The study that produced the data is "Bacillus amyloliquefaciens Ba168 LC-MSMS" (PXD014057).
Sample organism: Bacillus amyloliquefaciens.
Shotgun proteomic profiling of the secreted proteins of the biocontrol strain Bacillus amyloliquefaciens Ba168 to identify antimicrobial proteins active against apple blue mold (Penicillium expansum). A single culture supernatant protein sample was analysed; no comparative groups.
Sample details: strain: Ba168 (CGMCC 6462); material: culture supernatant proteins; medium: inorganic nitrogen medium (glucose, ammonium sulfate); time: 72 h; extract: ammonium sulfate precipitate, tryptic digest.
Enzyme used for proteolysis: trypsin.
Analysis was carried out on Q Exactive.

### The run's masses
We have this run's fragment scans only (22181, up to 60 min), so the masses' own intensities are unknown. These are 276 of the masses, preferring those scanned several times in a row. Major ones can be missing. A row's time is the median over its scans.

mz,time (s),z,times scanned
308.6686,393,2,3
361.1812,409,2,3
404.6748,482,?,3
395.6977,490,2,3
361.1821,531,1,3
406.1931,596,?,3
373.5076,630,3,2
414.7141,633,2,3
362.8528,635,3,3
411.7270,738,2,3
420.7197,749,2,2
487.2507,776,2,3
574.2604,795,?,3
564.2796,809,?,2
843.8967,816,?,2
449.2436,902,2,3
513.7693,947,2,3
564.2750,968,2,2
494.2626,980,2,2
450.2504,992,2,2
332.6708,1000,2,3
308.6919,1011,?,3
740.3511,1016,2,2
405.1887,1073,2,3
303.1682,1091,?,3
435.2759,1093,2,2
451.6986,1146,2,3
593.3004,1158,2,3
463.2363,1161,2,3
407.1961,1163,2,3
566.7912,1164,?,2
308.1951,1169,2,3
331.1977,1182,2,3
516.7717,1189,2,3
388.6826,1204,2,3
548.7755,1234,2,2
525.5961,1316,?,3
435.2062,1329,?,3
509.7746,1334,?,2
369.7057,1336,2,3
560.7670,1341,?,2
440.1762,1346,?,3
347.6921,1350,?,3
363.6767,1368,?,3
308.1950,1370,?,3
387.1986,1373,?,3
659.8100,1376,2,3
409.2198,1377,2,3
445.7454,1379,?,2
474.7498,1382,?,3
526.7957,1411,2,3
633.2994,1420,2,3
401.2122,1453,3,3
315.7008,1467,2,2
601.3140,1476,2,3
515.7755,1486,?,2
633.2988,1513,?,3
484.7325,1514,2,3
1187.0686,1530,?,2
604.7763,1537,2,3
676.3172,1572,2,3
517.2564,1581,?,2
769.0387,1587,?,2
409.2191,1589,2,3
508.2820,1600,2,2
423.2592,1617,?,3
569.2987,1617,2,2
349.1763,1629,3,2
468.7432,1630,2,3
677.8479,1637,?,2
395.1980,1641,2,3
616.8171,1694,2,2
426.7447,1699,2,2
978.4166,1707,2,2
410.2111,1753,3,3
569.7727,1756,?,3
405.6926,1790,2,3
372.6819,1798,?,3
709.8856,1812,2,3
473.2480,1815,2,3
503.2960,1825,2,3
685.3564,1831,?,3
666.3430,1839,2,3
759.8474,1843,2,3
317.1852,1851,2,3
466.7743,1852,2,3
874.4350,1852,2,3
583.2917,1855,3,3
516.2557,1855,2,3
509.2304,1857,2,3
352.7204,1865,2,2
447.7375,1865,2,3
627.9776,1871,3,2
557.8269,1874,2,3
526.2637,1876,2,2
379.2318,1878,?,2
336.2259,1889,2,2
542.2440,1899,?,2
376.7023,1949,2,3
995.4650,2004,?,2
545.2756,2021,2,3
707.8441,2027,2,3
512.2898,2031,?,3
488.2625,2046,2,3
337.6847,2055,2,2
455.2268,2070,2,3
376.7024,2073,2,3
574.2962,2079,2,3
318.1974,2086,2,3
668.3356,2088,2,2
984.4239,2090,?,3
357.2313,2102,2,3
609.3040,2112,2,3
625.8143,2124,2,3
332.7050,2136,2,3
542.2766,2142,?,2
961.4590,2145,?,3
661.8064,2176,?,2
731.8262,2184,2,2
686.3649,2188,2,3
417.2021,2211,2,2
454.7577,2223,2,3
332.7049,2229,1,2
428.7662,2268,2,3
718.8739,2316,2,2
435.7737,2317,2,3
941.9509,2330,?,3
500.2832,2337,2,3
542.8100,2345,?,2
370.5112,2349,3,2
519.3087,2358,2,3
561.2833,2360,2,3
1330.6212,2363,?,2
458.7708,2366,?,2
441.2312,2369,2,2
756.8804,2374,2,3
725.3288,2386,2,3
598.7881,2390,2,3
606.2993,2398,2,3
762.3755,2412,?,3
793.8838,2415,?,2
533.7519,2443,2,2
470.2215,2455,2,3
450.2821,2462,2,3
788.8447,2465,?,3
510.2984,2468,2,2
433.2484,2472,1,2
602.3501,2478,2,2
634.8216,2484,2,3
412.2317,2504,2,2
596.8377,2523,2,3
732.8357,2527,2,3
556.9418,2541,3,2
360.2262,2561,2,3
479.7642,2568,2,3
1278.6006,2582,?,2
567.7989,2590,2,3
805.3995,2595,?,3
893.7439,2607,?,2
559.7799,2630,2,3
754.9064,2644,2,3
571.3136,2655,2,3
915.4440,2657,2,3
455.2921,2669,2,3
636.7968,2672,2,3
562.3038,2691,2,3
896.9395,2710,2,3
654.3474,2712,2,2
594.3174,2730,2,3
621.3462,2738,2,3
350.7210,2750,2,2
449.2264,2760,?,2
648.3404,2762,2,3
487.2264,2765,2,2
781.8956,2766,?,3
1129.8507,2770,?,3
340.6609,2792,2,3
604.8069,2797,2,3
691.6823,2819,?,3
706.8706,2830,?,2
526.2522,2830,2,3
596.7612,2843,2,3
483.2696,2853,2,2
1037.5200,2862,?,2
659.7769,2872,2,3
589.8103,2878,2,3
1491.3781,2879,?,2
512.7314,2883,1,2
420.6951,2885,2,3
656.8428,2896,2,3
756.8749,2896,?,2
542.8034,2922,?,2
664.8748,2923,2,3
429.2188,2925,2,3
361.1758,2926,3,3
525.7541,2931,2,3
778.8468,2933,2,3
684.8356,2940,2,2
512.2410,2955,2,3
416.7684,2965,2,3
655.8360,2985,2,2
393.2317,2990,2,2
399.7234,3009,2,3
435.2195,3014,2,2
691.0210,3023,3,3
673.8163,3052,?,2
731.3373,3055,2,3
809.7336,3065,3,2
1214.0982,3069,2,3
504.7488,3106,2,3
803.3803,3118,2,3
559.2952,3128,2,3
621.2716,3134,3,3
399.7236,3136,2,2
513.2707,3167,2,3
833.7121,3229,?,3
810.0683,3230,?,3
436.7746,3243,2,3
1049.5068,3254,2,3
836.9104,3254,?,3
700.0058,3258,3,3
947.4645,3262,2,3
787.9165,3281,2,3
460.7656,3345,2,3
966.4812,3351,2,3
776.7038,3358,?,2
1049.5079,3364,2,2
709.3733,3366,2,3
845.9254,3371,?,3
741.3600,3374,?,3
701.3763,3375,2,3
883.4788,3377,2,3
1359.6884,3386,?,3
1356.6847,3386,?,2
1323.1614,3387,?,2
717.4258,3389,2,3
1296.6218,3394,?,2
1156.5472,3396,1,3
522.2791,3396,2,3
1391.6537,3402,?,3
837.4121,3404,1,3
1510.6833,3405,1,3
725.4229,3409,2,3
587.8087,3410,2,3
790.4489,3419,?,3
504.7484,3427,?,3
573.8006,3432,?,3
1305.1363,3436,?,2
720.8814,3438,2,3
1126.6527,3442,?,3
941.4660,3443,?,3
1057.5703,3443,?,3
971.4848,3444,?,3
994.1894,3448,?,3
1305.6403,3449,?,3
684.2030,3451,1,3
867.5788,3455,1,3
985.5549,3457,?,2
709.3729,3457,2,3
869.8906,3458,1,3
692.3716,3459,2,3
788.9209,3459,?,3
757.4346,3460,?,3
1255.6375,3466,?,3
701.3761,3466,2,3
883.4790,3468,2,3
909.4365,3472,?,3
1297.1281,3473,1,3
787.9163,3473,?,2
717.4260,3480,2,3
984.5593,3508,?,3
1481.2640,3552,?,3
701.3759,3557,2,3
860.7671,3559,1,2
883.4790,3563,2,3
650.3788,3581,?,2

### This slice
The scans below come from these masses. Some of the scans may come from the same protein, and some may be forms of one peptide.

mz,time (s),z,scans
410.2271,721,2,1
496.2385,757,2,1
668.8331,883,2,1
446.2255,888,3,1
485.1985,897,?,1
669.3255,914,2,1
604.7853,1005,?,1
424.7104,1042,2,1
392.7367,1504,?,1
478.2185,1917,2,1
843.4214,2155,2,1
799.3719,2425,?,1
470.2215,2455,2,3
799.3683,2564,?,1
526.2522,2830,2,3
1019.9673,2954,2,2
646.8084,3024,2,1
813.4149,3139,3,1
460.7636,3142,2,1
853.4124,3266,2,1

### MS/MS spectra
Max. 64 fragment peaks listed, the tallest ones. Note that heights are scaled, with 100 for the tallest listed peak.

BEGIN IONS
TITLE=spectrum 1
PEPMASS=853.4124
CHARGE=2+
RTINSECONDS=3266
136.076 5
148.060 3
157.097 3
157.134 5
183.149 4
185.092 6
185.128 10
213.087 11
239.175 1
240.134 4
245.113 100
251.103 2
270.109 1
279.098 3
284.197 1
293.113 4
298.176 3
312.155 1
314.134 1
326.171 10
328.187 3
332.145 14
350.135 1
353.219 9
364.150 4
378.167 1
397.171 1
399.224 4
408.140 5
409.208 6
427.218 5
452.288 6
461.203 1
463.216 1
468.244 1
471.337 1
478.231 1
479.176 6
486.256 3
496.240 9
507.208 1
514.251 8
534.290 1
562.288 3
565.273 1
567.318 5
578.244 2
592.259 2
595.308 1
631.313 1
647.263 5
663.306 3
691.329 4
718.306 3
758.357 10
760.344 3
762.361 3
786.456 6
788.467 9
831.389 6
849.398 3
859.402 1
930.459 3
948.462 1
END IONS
Top candidate: ALVDYEASVPDITSPE (almost certain)
From: S8 family serine peptidase (PV946_12300, A0AAP4DJF9)
Peaks accounted for:
imm(Y) 136.076
y1 148.060
internal SP-CO 157.097
a2 157.134
internal SP 185.092
b2 185.128
internal PD 213.087
y2 245.113
internal DY-CO 251.103
internal DY 279.098
b3 284.197
internal YE 293.113
internal VPD 312.155
y3-H2O 314.134
internal PDI 326.171
internal LVD 328.187
y3 332.145
internal YEA 364.150
internal VDY 378.167
b4 399.224
internal DYE 408.140
internal PDIT 427.218
internal DYEA 479.176
internal VDYE 507.208
internal PDITS 514.251
a5 534.290
b5 562.288
b6 691.329
y7 758.357
b7 762.361
b8-H2O 831.389
b8 849.398
b9-H2O 930.459
b9 948.462

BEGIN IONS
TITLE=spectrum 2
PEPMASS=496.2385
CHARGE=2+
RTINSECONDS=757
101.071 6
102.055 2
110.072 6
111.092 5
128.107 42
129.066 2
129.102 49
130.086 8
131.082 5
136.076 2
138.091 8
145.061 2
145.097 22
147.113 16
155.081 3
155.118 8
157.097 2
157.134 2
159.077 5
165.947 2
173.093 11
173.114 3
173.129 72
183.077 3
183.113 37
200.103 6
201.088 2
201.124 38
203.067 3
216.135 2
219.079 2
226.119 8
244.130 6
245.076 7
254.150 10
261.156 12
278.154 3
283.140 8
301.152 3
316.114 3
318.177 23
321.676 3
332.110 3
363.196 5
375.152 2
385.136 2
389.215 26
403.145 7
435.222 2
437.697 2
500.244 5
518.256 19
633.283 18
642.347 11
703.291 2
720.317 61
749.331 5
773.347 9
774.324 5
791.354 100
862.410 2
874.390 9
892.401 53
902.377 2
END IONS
Top candidate: VTASDEAGNK (almost certain)
From: S8 family serine peptidase (PV946_12300, A0AAP4DJF9)
Peaks accounted for:
internal AG-CO 101.071
imm(E) 102.055
internal AG 129.066
y1-H2O 129.102
y1-NH3 130.086
internal AS-CO 131.082
internal TA-CO 145.097
y1 147.113
internal TA-H2O 155.081
internal AS 159.077
internal TA 173.093
a2 173.129
internal EA-H2O 183.077
b2-H2O 183.113
internal EA 201.088
b2 201.124
internal SD 203.067
y2-NH3 244.130
internal DE 245.076
b3-H2O 254.150
y2 261.156
y3-NH3 301.152
internal DEA 316.114
y3 318.177
internal SDE 332.110
internal TASD 375.152
y4 389.215
internal ASDE 403.145
y9-H2O^2 437.697
y5-H2O 500.244
y5 518.256
y6 633.283
y7-NH3 703.291
y7 720.317
y8-H2O 773.347
y8-NH3 774.324
y8 791.354
y9-H2O 874.390
y9 892.401

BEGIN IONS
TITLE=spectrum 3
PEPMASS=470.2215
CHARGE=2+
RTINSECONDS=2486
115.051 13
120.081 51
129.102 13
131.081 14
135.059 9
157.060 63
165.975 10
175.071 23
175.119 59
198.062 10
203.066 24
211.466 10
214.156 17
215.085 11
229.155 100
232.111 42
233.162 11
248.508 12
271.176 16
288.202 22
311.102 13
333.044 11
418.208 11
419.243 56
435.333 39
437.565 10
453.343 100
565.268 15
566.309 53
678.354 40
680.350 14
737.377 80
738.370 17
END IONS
Top candidate: SDGNFMIR (almost certain)
From: S8 family serine peptidase (PV946_12300, A0AAP4DJF9)
Peaks accounted for:
imm(F) 120.081
a2 175.071
y1 175.119
b2 203.066
y2-NH3 271.176
y2 288.202
y3 419.243
y4 566.309
y5 680.350
y6 737.377

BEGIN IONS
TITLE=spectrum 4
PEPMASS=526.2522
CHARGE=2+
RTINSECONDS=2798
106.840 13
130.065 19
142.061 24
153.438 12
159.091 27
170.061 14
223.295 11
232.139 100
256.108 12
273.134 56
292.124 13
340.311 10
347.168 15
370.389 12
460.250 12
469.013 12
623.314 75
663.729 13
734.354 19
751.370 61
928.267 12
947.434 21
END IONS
Top candidate: NWQYLDGR (almost certain)
From: S8 family serine peptidase (PV946_12300, A0AAP4DJF9)
Peaks accounted for:
imm(W) 159.091
y2 232.139
a2 273.134
y3 347.168
y4 460.250
y5 623.314
y6 751.370

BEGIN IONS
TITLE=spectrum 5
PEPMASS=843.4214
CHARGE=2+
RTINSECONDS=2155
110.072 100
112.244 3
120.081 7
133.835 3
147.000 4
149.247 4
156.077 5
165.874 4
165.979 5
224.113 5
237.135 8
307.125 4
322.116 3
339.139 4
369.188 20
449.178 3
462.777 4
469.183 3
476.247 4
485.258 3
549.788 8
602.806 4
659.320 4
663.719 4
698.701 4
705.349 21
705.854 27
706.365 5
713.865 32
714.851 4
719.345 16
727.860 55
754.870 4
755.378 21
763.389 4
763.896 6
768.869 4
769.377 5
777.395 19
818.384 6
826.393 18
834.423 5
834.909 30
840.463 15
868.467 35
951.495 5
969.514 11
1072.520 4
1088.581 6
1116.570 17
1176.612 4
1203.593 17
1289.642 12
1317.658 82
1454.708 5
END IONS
Top candidate: unassigned

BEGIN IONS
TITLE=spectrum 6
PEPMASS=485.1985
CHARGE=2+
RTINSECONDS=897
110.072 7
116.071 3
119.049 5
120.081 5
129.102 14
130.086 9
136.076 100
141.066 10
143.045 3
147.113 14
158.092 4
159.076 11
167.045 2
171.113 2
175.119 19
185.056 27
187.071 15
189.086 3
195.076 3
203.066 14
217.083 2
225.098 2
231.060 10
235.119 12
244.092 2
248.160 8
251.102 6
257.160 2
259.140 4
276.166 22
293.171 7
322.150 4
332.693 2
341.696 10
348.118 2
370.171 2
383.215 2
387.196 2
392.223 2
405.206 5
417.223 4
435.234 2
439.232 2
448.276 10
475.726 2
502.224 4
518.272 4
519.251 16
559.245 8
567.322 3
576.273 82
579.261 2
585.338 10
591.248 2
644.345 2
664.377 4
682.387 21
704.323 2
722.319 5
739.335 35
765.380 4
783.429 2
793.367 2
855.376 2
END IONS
Top candidate: DDYGNETR (almost certain)
From: S8 family serine peptidase (PV946_12300, A0AAP4DJF9)
Peaks accounted for:
imm(Y) 136.076
y1-NH3 158.092
y1 175.119
a2 203.066
b2 231.060
internal NE 244.092
y2-NH3 259.140
y2 276.166
y6^2 370.171
y3-H2O 387.196
y3 405.206
y4-NH3 502.224
y4 519.251
y5-NH3 559.245
y5 576.273
y6 739.335
Likely also present: ADTPHSITK (2+, m/z 485.25): y1 147.113, b2 187.071, y2 248.160, y4 448.276, y5 585.338, y6 682.387, y7 783.429

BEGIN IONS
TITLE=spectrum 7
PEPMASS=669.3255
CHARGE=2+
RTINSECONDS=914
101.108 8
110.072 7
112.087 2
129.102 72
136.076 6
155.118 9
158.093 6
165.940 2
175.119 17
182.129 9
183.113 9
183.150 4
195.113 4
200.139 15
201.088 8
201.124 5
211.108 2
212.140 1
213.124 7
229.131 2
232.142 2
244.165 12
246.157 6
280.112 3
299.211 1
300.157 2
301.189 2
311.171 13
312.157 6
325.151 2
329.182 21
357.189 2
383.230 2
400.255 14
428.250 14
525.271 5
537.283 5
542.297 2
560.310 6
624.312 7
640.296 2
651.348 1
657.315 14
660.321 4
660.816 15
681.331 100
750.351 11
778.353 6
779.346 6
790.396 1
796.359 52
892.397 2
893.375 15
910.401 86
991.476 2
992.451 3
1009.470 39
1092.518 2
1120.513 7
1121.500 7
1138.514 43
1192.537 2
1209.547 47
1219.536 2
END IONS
Top candidate: KAEVNN(+0.98)GSYQAR (almost certain)
From: S8 family serine peptidase (PV946_12300, A0AAP4DJF9)
Peaks accounted for:
a1 101.108
imm(R-NH3) 112.087
imm(Y) 136.076
y1-NH3 158.093
y1 175.119
b2-H2O 182.129
b2-NH3 183.113
b2 200.139
internal AE 201.088
y2-NH3 229.131
y2 246.157
internal AEV 300.157
a3 301.189
b3-H2O 311.171
b3-NH3 312.157
b3 329.182
y3-NH3 357.189
a4 400.255
b4 428.250
b5-NH3 525.271
y4 537.283
b5 542.297
y5 624.312
b6-NH3 640.296
b6 657.315
precursor-H2O^2 660.321
precursor-NH3^2 660.816
y6 681.331
y7-H2O 778.353
y7 796.359
y8-H2O 892.397
y8-NH3 893.375
y8 910.401
y9-NH3 992.451
y9 1009.470
y10 1138.514
y11 1209.547

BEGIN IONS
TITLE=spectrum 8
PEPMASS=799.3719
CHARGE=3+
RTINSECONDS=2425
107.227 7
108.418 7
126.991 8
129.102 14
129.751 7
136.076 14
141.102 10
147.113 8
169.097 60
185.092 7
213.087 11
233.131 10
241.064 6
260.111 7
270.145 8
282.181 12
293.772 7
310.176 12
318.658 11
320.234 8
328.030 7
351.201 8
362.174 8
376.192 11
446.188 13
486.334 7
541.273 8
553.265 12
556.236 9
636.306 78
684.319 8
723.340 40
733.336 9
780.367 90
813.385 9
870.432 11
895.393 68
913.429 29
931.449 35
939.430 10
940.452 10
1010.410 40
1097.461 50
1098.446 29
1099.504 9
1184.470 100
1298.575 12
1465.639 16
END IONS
Top candidate: QTKPDPYTPALSSDDGSPYSNR (highly likely)
From: S8 family serine peptidase (PV946_12300, A0AAP4DJF9)
Peaks accounted for:
imm(Y) 136.076
internal PA-CO 141.102
internal PA 169.097
internal SP 185.092
b2-NH3 213.087
internal TPA 270.145
internal PAL 282.181
y5^2 318.658
y6^2 362.174
y3 376.192
b10-H2O^2 541.273
b5-NH3 553.265
y5 636.306
y6 723.340
y14^2 733.336
y7 780.367
b7-NH3 813.385
y8 895.393
b8-H2O 913.429
b8 931.449
y9 1010.410
y10 1097.461
y11 1184.470
y14 1465.639

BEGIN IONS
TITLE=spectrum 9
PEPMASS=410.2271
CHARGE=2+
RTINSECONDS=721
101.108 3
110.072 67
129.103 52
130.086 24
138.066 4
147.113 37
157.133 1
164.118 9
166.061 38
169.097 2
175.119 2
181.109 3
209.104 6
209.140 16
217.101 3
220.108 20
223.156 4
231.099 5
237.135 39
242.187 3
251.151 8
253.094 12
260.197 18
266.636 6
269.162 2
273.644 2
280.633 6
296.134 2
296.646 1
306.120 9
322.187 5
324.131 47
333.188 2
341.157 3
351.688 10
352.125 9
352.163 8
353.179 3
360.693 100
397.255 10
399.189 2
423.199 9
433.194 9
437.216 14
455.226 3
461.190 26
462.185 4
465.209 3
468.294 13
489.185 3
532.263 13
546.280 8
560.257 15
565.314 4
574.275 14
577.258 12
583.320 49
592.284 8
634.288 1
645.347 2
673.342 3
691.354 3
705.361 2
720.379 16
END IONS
Top candidate: VHDAHLK (almost certain)
From: S8 family serine peptidase (PV946_12300, A0AAP4DJF9)
Peaks accounted for:
imm(K) 101.108
imm(H) 110.072
y1-H2O 129.103
y1-NH3 130.086
y1 147.113
internal AH-CO 181.109
internal AH 209.104
a2 209.140
internal HL-CO 223.156
b2 237.135
y2-H2O 242.187
internal HL 251.151
internal HD 253.094
y2 260.197
b5^2 280.633
internal AHL 322.187
internal HDA 324.131
y6-H2O^2 351.688
b3 352.163
y6^2 360.693
y3 397.255
b4 423.199
internal DAHL 437.216
internal HDAH 461.190
y4 468.294
a5 532.263
b5 560.257
y5-H2O 565.314
y5 583.320
a6 645.347
b6 673.342
y6 720.379

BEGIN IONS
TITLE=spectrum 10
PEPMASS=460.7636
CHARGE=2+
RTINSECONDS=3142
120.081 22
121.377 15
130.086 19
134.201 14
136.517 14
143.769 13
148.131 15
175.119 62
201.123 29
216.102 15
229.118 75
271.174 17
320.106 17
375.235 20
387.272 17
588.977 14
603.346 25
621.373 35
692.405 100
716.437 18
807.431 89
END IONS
Top candidate: LDASFVIR (almost certain)
From: S8 family serine peptidase (PV946_12300, A0AAP4DJF9)
Peaks accounted for:
imm(F) 120.081
y1 175.119
a2 201.123
b2 229.118
y2-NH3 271.174
y3 387.272
y5 621.373
y6 692.405
y7 807.431

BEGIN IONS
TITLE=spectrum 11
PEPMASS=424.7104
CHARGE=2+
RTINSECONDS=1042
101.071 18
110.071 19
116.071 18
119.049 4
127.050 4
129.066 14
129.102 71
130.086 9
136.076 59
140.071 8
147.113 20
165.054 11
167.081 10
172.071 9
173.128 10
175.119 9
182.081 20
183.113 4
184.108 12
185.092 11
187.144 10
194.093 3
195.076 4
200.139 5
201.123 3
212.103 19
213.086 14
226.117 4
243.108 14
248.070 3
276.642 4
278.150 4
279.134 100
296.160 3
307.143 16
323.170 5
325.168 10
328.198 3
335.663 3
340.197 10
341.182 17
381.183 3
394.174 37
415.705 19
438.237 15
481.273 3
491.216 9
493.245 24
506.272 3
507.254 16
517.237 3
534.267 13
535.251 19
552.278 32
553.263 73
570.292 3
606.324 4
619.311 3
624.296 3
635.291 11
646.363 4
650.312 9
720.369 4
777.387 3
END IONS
Top candidate: QTKPDPY (almost certain)
From: S8 family serine peptidase (PV946_12300, A0AAP4DJF9)
Peaks accounted for:
a1 101.071
imm(Y) 136.076
y1 182.081
b2-H2O 212.103
b2-NH3 213.086
b5-H2O^2 276.642
y2 279.134
b6-H2O^2 325.168
b3-H2O 340.197
b3-NH3 341.182
precursor-H2O^2 415.705
b4-NH3 438.237
y4 491.216
b5-H2O 552.278
b5-NH3 553.263
b5 570.292
y5 619.311
b6-NH3 650.312
y6 720.369

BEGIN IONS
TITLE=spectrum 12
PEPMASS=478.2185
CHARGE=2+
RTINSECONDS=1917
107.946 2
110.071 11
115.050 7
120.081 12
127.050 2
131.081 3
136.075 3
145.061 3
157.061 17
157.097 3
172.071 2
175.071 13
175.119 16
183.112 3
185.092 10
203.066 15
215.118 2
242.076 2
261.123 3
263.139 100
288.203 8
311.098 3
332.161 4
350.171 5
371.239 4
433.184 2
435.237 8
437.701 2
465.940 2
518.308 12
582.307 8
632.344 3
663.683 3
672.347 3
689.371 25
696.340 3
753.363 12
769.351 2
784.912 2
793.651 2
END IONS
Relative to scan 3, this peptide measures about 15.99 Da heavier. Shared peaks include that scan's b2, y1 and y2. Moved by the same mass: that scan's y3 to 435.237, y4 to 582.307, y5 to 696.340, y6 to 753.363.
Top candidate: SDGNFM(+15.99)IR (almost certain)
From: S8 family serine peptidase (PV946_12300, A0AAP4DJF9)
Peaks accounted for:
imm(F) 120.081
a2 175.071
y1 175.119
b2 203.066
b3-H2O 242.076
y2 288.203
y3-CH4SO 371.239
y3 435.237
y4-CH4SO 518.308
y4 582.307
y6-CH4SO 689.371
y5 696.340
y6 753.363

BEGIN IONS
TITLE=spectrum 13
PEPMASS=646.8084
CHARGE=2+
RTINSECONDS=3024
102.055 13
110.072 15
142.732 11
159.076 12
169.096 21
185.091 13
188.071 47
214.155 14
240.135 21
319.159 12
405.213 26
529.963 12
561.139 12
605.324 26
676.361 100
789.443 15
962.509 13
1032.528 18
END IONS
Top candidate: TGGDSLSWAVGDK (more likely than not)
From: ATP-dependent DNA helicase (BKP66_17855, A0AAP7N416), if the peptide is right
Peaks accounted for:
b2 159.076
y3 319.159
y9 962.509

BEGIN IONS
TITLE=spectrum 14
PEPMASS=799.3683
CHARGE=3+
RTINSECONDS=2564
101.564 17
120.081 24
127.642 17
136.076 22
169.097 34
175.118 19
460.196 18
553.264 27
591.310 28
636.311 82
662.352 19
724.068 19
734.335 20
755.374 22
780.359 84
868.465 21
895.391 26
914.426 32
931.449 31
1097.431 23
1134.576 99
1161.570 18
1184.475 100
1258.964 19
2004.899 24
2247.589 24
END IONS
Same precursor as scan 8, but 2 min later. The peaks in common include scan 8's b8, y5, y7, y8 and y11.
Top candidate: QTKPDPYTPALSSDDGSPYSNR (highly likely)
From: S8 family serine peptidase (PV946_12300, A0AAP4DJF9)
Peaks accounted for:
imm(Y) 136.076
internal PA 169.097
y1 175.118
b5-NH3 553.264
y5 636.311
y7 780.359
y8 895.391
b8-NH3 914.426
b8 931.449
y10 1097.431
y11 1184.475

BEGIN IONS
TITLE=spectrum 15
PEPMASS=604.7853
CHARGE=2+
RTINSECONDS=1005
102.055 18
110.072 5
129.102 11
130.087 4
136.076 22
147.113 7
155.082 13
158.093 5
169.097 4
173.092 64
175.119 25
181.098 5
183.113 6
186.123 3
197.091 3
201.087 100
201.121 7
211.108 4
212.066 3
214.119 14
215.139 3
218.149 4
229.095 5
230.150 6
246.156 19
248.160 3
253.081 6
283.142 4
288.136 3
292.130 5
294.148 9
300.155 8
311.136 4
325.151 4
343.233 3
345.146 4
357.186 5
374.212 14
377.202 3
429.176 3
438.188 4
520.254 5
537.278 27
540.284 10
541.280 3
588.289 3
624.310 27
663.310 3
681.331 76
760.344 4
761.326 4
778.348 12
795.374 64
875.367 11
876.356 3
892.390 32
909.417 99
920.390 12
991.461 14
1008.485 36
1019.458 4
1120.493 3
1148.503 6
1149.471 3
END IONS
Against scan 7, the neutral mass is about 129.08 Da lighter. Recurring here: that scan's y1, y2, y4, y5 and y6.
Top candidate: AEVNNGSYQAR (almost certain)
From: S8 family serine peptidase (PV946_12300, A0AAP4DJF9)
Peaks accounted for:
imm(E) 102.055
imm(Y) 136.076
y1-NH3 158.093
a2 173.092
y1 175.119
internal VN-CO 186.123
b2 201.087
internal VN 214.119
internal NN 229.095
y2 246.156
internal YQ 292.130
b3 300.155
y3-NH3 357.186
y3 374.212
y4-NH3 520.254
y4 537.278
y5 624.310
y6 681.331
y7-NH3 778.348
y7 795.374
y8-NH3 892.390
y8 909.417
y9-NH3 991.461
y9 1008.485
y10-NH3 1120.493

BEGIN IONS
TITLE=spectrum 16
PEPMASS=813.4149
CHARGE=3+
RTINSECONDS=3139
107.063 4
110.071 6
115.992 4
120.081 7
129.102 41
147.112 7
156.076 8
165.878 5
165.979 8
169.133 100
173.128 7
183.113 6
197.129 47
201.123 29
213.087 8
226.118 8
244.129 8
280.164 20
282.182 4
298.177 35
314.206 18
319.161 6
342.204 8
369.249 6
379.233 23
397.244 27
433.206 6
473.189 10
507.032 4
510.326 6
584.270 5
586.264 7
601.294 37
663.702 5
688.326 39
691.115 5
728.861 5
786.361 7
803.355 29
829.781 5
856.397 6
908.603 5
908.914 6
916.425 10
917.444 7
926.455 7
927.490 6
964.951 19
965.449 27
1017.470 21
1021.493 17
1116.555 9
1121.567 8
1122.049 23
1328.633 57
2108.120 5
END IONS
Top candidate: PVTVILDEDKPDVTIDSPANGDK (almost certain)
From: S8 family serine peptidase (PV946_12300, A0AAP4DJF9)
Peaks accounted for:
y1-H2O 129.102
y1 147.112
a2 169.133
internal VT-CO 173.128
internal VT-H2O 183.113
b2 197.129
internal VT 201.123
internal PD 213.087
y2-H2O 244.129
b3-H2O 280.164
b3 298.177
internal TVI 314.206
y3 319.161
internal ILD 342.204
a4 369.249
b4-H2O 379.233
b4 397.244
y4 433.206
internal LDED 473.189
b5 510.326
y6-NH3 584.270
y6 601.294
y7 688.326
y14^2 728.861
y8 803.355
y9 916.425
y18^2 964.951
y18^2 isotope 965.449
y10 1017.470
y19^2 1021.493
y11 1116.555
y21^2 1121.567
y13 1328.633

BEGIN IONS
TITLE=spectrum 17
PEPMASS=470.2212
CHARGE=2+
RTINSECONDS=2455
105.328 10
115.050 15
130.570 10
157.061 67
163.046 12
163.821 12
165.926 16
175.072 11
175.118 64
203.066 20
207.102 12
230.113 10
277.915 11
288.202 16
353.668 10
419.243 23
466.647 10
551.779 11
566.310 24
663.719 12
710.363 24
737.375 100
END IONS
Same precursor as scan 3. The peaks in common include that scan's b2, y1, y2, y3, y4 and y6.
Top candidate: SDGNFMIR (almost certain)
From: S8 family serine peptidase (PV946_12300, A0AAP4DJF9)
Peaks accounted for:
a2 175.072
y1 175.118
b2 203.066
y2 288.202
y3 419.243
y4 566.310
y6 737.375

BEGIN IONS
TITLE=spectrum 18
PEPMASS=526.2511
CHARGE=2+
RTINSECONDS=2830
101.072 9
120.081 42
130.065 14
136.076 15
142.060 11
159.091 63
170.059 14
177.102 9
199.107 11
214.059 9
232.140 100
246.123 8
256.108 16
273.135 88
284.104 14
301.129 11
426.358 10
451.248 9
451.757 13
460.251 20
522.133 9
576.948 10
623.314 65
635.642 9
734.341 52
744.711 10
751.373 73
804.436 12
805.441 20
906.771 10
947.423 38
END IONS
Same precursor as scan 4. Shared peaks include scan 4's y2, y4, y5 and y6.
Top candidate: NWQYLDGR (almost certain)
From: S8 family serine peptidase (PV946_12300, A0AAP4DJF9)
Peaks accounted for:
imm(Q) 101.072
imm(Y) 136.076
imm(W) 159.091
y2 232.140
a2 273.135
b2-NH3 284.104
b2 301.129
y4 460.251
y5 623.314
y6-NH3 734.341
y6 751.373

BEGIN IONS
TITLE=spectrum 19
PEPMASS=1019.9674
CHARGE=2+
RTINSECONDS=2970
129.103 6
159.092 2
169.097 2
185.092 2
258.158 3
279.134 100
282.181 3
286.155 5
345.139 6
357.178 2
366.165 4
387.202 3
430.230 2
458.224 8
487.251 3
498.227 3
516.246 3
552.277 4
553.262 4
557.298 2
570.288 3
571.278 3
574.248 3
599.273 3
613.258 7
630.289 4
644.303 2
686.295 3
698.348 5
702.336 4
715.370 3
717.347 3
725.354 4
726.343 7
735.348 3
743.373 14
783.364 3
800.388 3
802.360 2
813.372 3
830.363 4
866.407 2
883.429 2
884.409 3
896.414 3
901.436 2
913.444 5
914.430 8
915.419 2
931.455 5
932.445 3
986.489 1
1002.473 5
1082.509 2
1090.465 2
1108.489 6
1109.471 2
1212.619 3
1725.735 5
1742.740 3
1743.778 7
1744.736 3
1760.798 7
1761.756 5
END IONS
Compared with scan 8, the neutral mass is about 357.17 Da lighter. Recurring here: that scan's b8. Shifted by that mass: scan 8's y5 to 279.134 (y2 here), y6 to 366.165 (y3 here), y14 to 1108.489 (y11 here).
Top candidate: QTKPDPYTPALSSDDGSPY (highly likely)
From: S8 family serine peptidase (PV946_12300, A0AAP4DJF9)
Peaks accounted for:
internal PA 169.097
internal SP 185.092
y2 279.134
internal PAL 282.181
y3 366.165
b5-H2O 552.277
b5-NH3 553.262
b5 570.288
internal PDPYT 574.248
b7-NH3 813.372
y17-H2O^2 896.414
b8-H2O 913.444
b8-NH3 914.430
b8 931.455
b10-NH3 1082.509
y11-H2O 1090.465
y11 1108.489
b11 1212.619
b17-NH3 1743.778
b17 1760.798

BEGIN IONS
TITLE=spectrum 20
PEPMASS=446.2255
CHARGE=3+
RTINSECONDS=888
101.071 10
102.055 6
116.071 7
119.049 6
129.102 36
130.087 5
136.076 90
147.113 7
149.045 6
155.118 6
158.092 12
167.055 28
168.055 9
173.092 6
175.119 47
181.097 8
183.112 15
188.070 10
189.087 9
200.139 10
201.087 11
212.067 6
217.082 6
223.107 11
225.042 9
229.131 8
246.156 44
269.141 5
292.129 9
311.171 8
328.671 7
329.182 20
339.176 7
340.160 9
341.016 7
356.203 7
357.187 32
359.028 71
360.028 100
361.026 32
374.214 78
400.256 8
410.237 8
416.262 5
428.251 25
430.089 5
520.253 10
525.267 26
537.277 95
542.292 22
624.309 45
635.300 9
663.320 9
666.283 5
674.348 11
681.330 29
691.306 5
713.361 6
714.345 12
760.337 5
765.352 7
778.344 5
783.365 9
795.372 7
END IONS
Against scan 7, the neutral mass is about 0.98 Da lighter. Shared peaks include that scan's b3, b4, b5, y1, y2, y4, y5 and y6. Shifted by that mass: scan 7's y7 to 795.372.
Top candidate: KAEVNNGSYQAR (almost certain)
From: S8 family serine peptidase (PV946_12300, A0AAP4DJF9)
Peaks accounted for:
imm(Q) 101.071
imm(E) 102.055
imm(Y) 136.076
y1-NH3 158.092
internal AE-CO 173.092
y1 175.119
b2-NH3 183.112
b2 200.139
internal AE 201.087
y2-NH3 229.131
y2 246.156
y4^2 269.141
internal YQ 292.129
b3-H2O 311.171
b6^2 328.671
b3 329.182
y3-H2O 356.203
y3 374.214
a4 400.256
b4-H2O 410.237
b4 428.251
y4-NH3 520.253
b5-NH3 525.267
y4 537.277
b5 542.292
y5 624.309
y6-H2O 663.320
y6 681.330
b7 713.361
y7-NH3 778.344
b8-NH3 783.365
y7 795.372

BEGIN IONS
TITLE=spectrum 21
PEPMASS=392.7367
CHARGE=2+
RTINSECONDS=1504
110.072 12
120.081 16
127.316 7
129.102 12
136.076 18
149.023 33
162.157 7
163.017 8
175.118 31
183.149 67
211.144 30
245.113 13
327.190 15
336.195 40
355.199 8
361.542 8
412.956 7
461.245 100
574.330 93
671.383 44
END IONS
Top candidate: LPLTNAR (almost certain)
From: S8 family serine peptidase (PV946_12300, A0AAP4DJF9)
Peaks accounted for:
y1 175.118
a2 183.149
b2 211.144
y6-H2O^2 327.190
y6^2 336.195
y4 461.245
y5 574.330
y6 671.383

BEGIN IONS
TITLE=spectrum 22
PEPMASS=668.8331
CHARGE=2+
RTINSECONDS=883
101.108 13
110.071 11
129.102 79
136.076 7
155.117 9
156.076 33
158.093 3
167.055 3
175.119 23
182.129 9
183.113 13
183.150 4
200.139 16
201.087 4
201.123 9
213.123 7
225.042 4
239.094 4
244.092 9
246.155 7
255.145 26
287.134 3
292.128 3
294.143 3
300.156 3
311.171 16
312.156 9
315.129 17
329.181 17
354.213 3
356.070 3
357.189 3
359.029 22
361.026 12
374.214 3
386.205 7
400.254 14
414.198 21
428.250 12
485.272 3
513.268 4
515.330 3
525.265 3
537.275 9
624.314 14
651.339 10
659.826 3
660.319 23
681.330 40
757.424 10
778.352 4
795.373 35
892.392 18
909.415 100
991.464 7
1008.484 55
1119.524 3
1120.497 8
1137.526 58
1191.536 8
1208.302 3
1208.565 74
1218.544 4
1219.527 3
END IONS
Same neutral mass as scan 20, at another charge and at about the same time. Shared peaks include that scan's b4, y1, y2, y3, y4, y5, y6 and y7.
Top candidate: KAEVNNGSYQAR (almost certain)
From: S8 family serine peptidase (PV946_12300, A0AAP4DJF9)
Peaks accounted for:
a1 101.108
imm(Y) 136.076
y1-NH3 158.093
y1 175.119
b2-H2O 182.129
b2-NH3 183.113
b2 200.139
internal AE 201.087
y2 246.155
internal YQ 292.128
internal AEV 300.156
b3-H2O 311.171
b3-NH3 312.156
b3 329.181
y3 374.214
a4 400.254
internal AEVN 414.198
b4 428.250
b5-NH3 525.265
y4 537.275
y5 624.314
precursor-H2O^2 659.826
precursor-NH3^2 660.319
y6 681.330
y7-NH3 778.352
y7 795.373
y8-NH3 892.392
y8 909.415
y9-NH3 991.464
y9 1008.484
y10-H2O 1119.524
y10-NH3 1120.497
y10 1137.526
y11-NH3 1191.536
y11 1208.565

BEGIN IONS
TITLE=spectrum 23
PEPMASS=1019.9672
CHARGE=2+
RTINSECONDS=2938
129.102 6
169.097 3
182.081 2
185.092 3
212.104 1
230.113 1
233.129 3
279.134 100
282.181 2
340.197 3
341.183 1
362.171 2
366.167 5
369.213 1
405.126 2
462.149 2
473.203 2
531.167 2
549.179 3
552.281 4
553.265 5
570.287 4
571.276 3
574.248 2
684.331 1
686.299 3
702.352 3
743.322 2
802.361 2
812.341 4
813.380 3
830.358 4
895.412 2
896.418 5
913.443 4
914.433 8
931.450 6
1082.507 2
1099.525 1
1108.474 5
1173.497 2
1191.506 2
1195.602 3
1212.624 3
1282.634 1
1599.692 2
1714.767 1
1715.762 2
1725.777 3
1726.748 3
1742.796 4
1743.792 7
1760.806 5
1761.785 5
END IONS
Same precursor as scan 19. Recurring here: scan 19's b5, b8, b11, b17, y2, y3 and y11.
Top candidate: QTKPDPYTPALSSDDGSPY (highly likely)
From: S8 family serine peptidase (PV946_12300, A0AAP4DJF9)
Peaks accounted for:
internal PA 169.097
y1 182.081
internal SP 185.092
b2-H2O 212.104
b2 230.113
y2 279.134
internal PAL 282.181
b3-H2O 340.197
b3-NH3 341.183
internal PYT 362.171
y3 366.167
internal PALS 369.213
internal SSDD 405.126
internal PDPY 473.203
b5-H2O 552.281
b5-NH3 553.265
b5 570.287
internal PDPYT 574.248
b7-NH3 813.380
b8-H2O 913.443
b8-NH3 914.433
b8 931.450
b10-NH3 1082.507
y11 1108.474
y12-H2O 1191.506
b11-NH3 1195.602
b11 1212.624
b12-NH3 1282.634
b17-H2O 1742.796
b17-H2O isotope 1743.792
b17 1760.806

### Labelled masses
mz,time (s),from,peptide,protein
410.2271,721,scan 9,VHDAHLK,S8 family serine peptidase (A0AAP4DJF9)
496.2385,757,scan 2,VTASDEAGNK,S8 family serine peptidase (A0AAP4DJF9)
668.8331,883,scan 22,KAEVNNGSYQAR,S8 family serine peptidase (A0AAP4DJF9)
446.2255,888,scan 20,KAEVNNGSYQAR,S8 family serine peptidase (A0AAP4DJF9)
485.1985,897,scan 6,DDYGNETR,S8 family serine peptidase (A0AAP4DJF9)
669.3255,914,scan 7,KAEVNN(+0.98)GSYQAR,S8 family serine peptidase (A0AAP4DJF9)
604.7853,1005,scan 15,AEVNNGSYQAR,S8 family serine peptidase (A0AAP4DJF9)
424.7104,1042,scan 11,QTKPDPY,S8 family serine peptidase (A0AAP4DJF9)
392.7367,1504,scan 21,LPLTNAR,S8 family serine peptidase (A0AAP4DJF9)
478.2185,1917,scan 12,SDGNFM(+15.99)IR,S8 family serine peptidase (A0AAP4DJF9)
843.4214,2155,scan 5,not assigned,-
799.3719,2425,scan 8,QTKPDPYTPALSSDDGSPYSNR,S8 family serine peptidase (A0AAP4DJF9)
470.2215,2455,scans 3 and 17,SDGNFMIR,S8 family serine peptidase (A0AAP4DJF9)
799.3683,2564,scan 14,QTKPDPYTPALSSDDGSPYSNR,S8 family serine peptidase (A0AAP4DJF9)
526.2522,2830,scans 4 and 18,NWQYLDGR,S8 family serine peptidase (A0AAP4DJF9)
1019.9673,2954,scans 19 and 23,QTKPDPYTPALSSDDGSPY,S8 family serine peptidase (A0AAP4DJF9)
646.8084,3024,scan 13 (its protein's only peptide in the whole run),TGGDSLSWAVGDK (uncertain),"ATP-dependent DNA helicase (A0AAP7N416), if the peptide is right (rests on one peptide)"
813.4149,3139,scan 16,PVTVILDEDKPDVTIDSPANGDK,S8 family serine peptidase (A0AAP4DJF9)
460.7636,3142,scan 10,LDASFVIR,S8 family serine peptidase (A0AAP4DJF9)
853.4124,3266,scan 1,ALVDYEASVPDITSPE,S8 family serine peptidase (A0AAP4DJF9)

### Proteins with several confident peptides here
- Scans 1, 2, 3, 4, 6, 7, 8, 9, 10, 11, 12, 14, 15, 16, 17, 18, 19, 20, 21, 22 and 23: 14 peptides of S8 family serine peptidase (PV946_12300, A0AAP4DJF9). These scans cover residues 1104-1133, 1140-1163, 1234-1256, 1268-1274, 1282-1293, 1305-1314, 1357-1371 and 1413-1420 of its 1431 residues.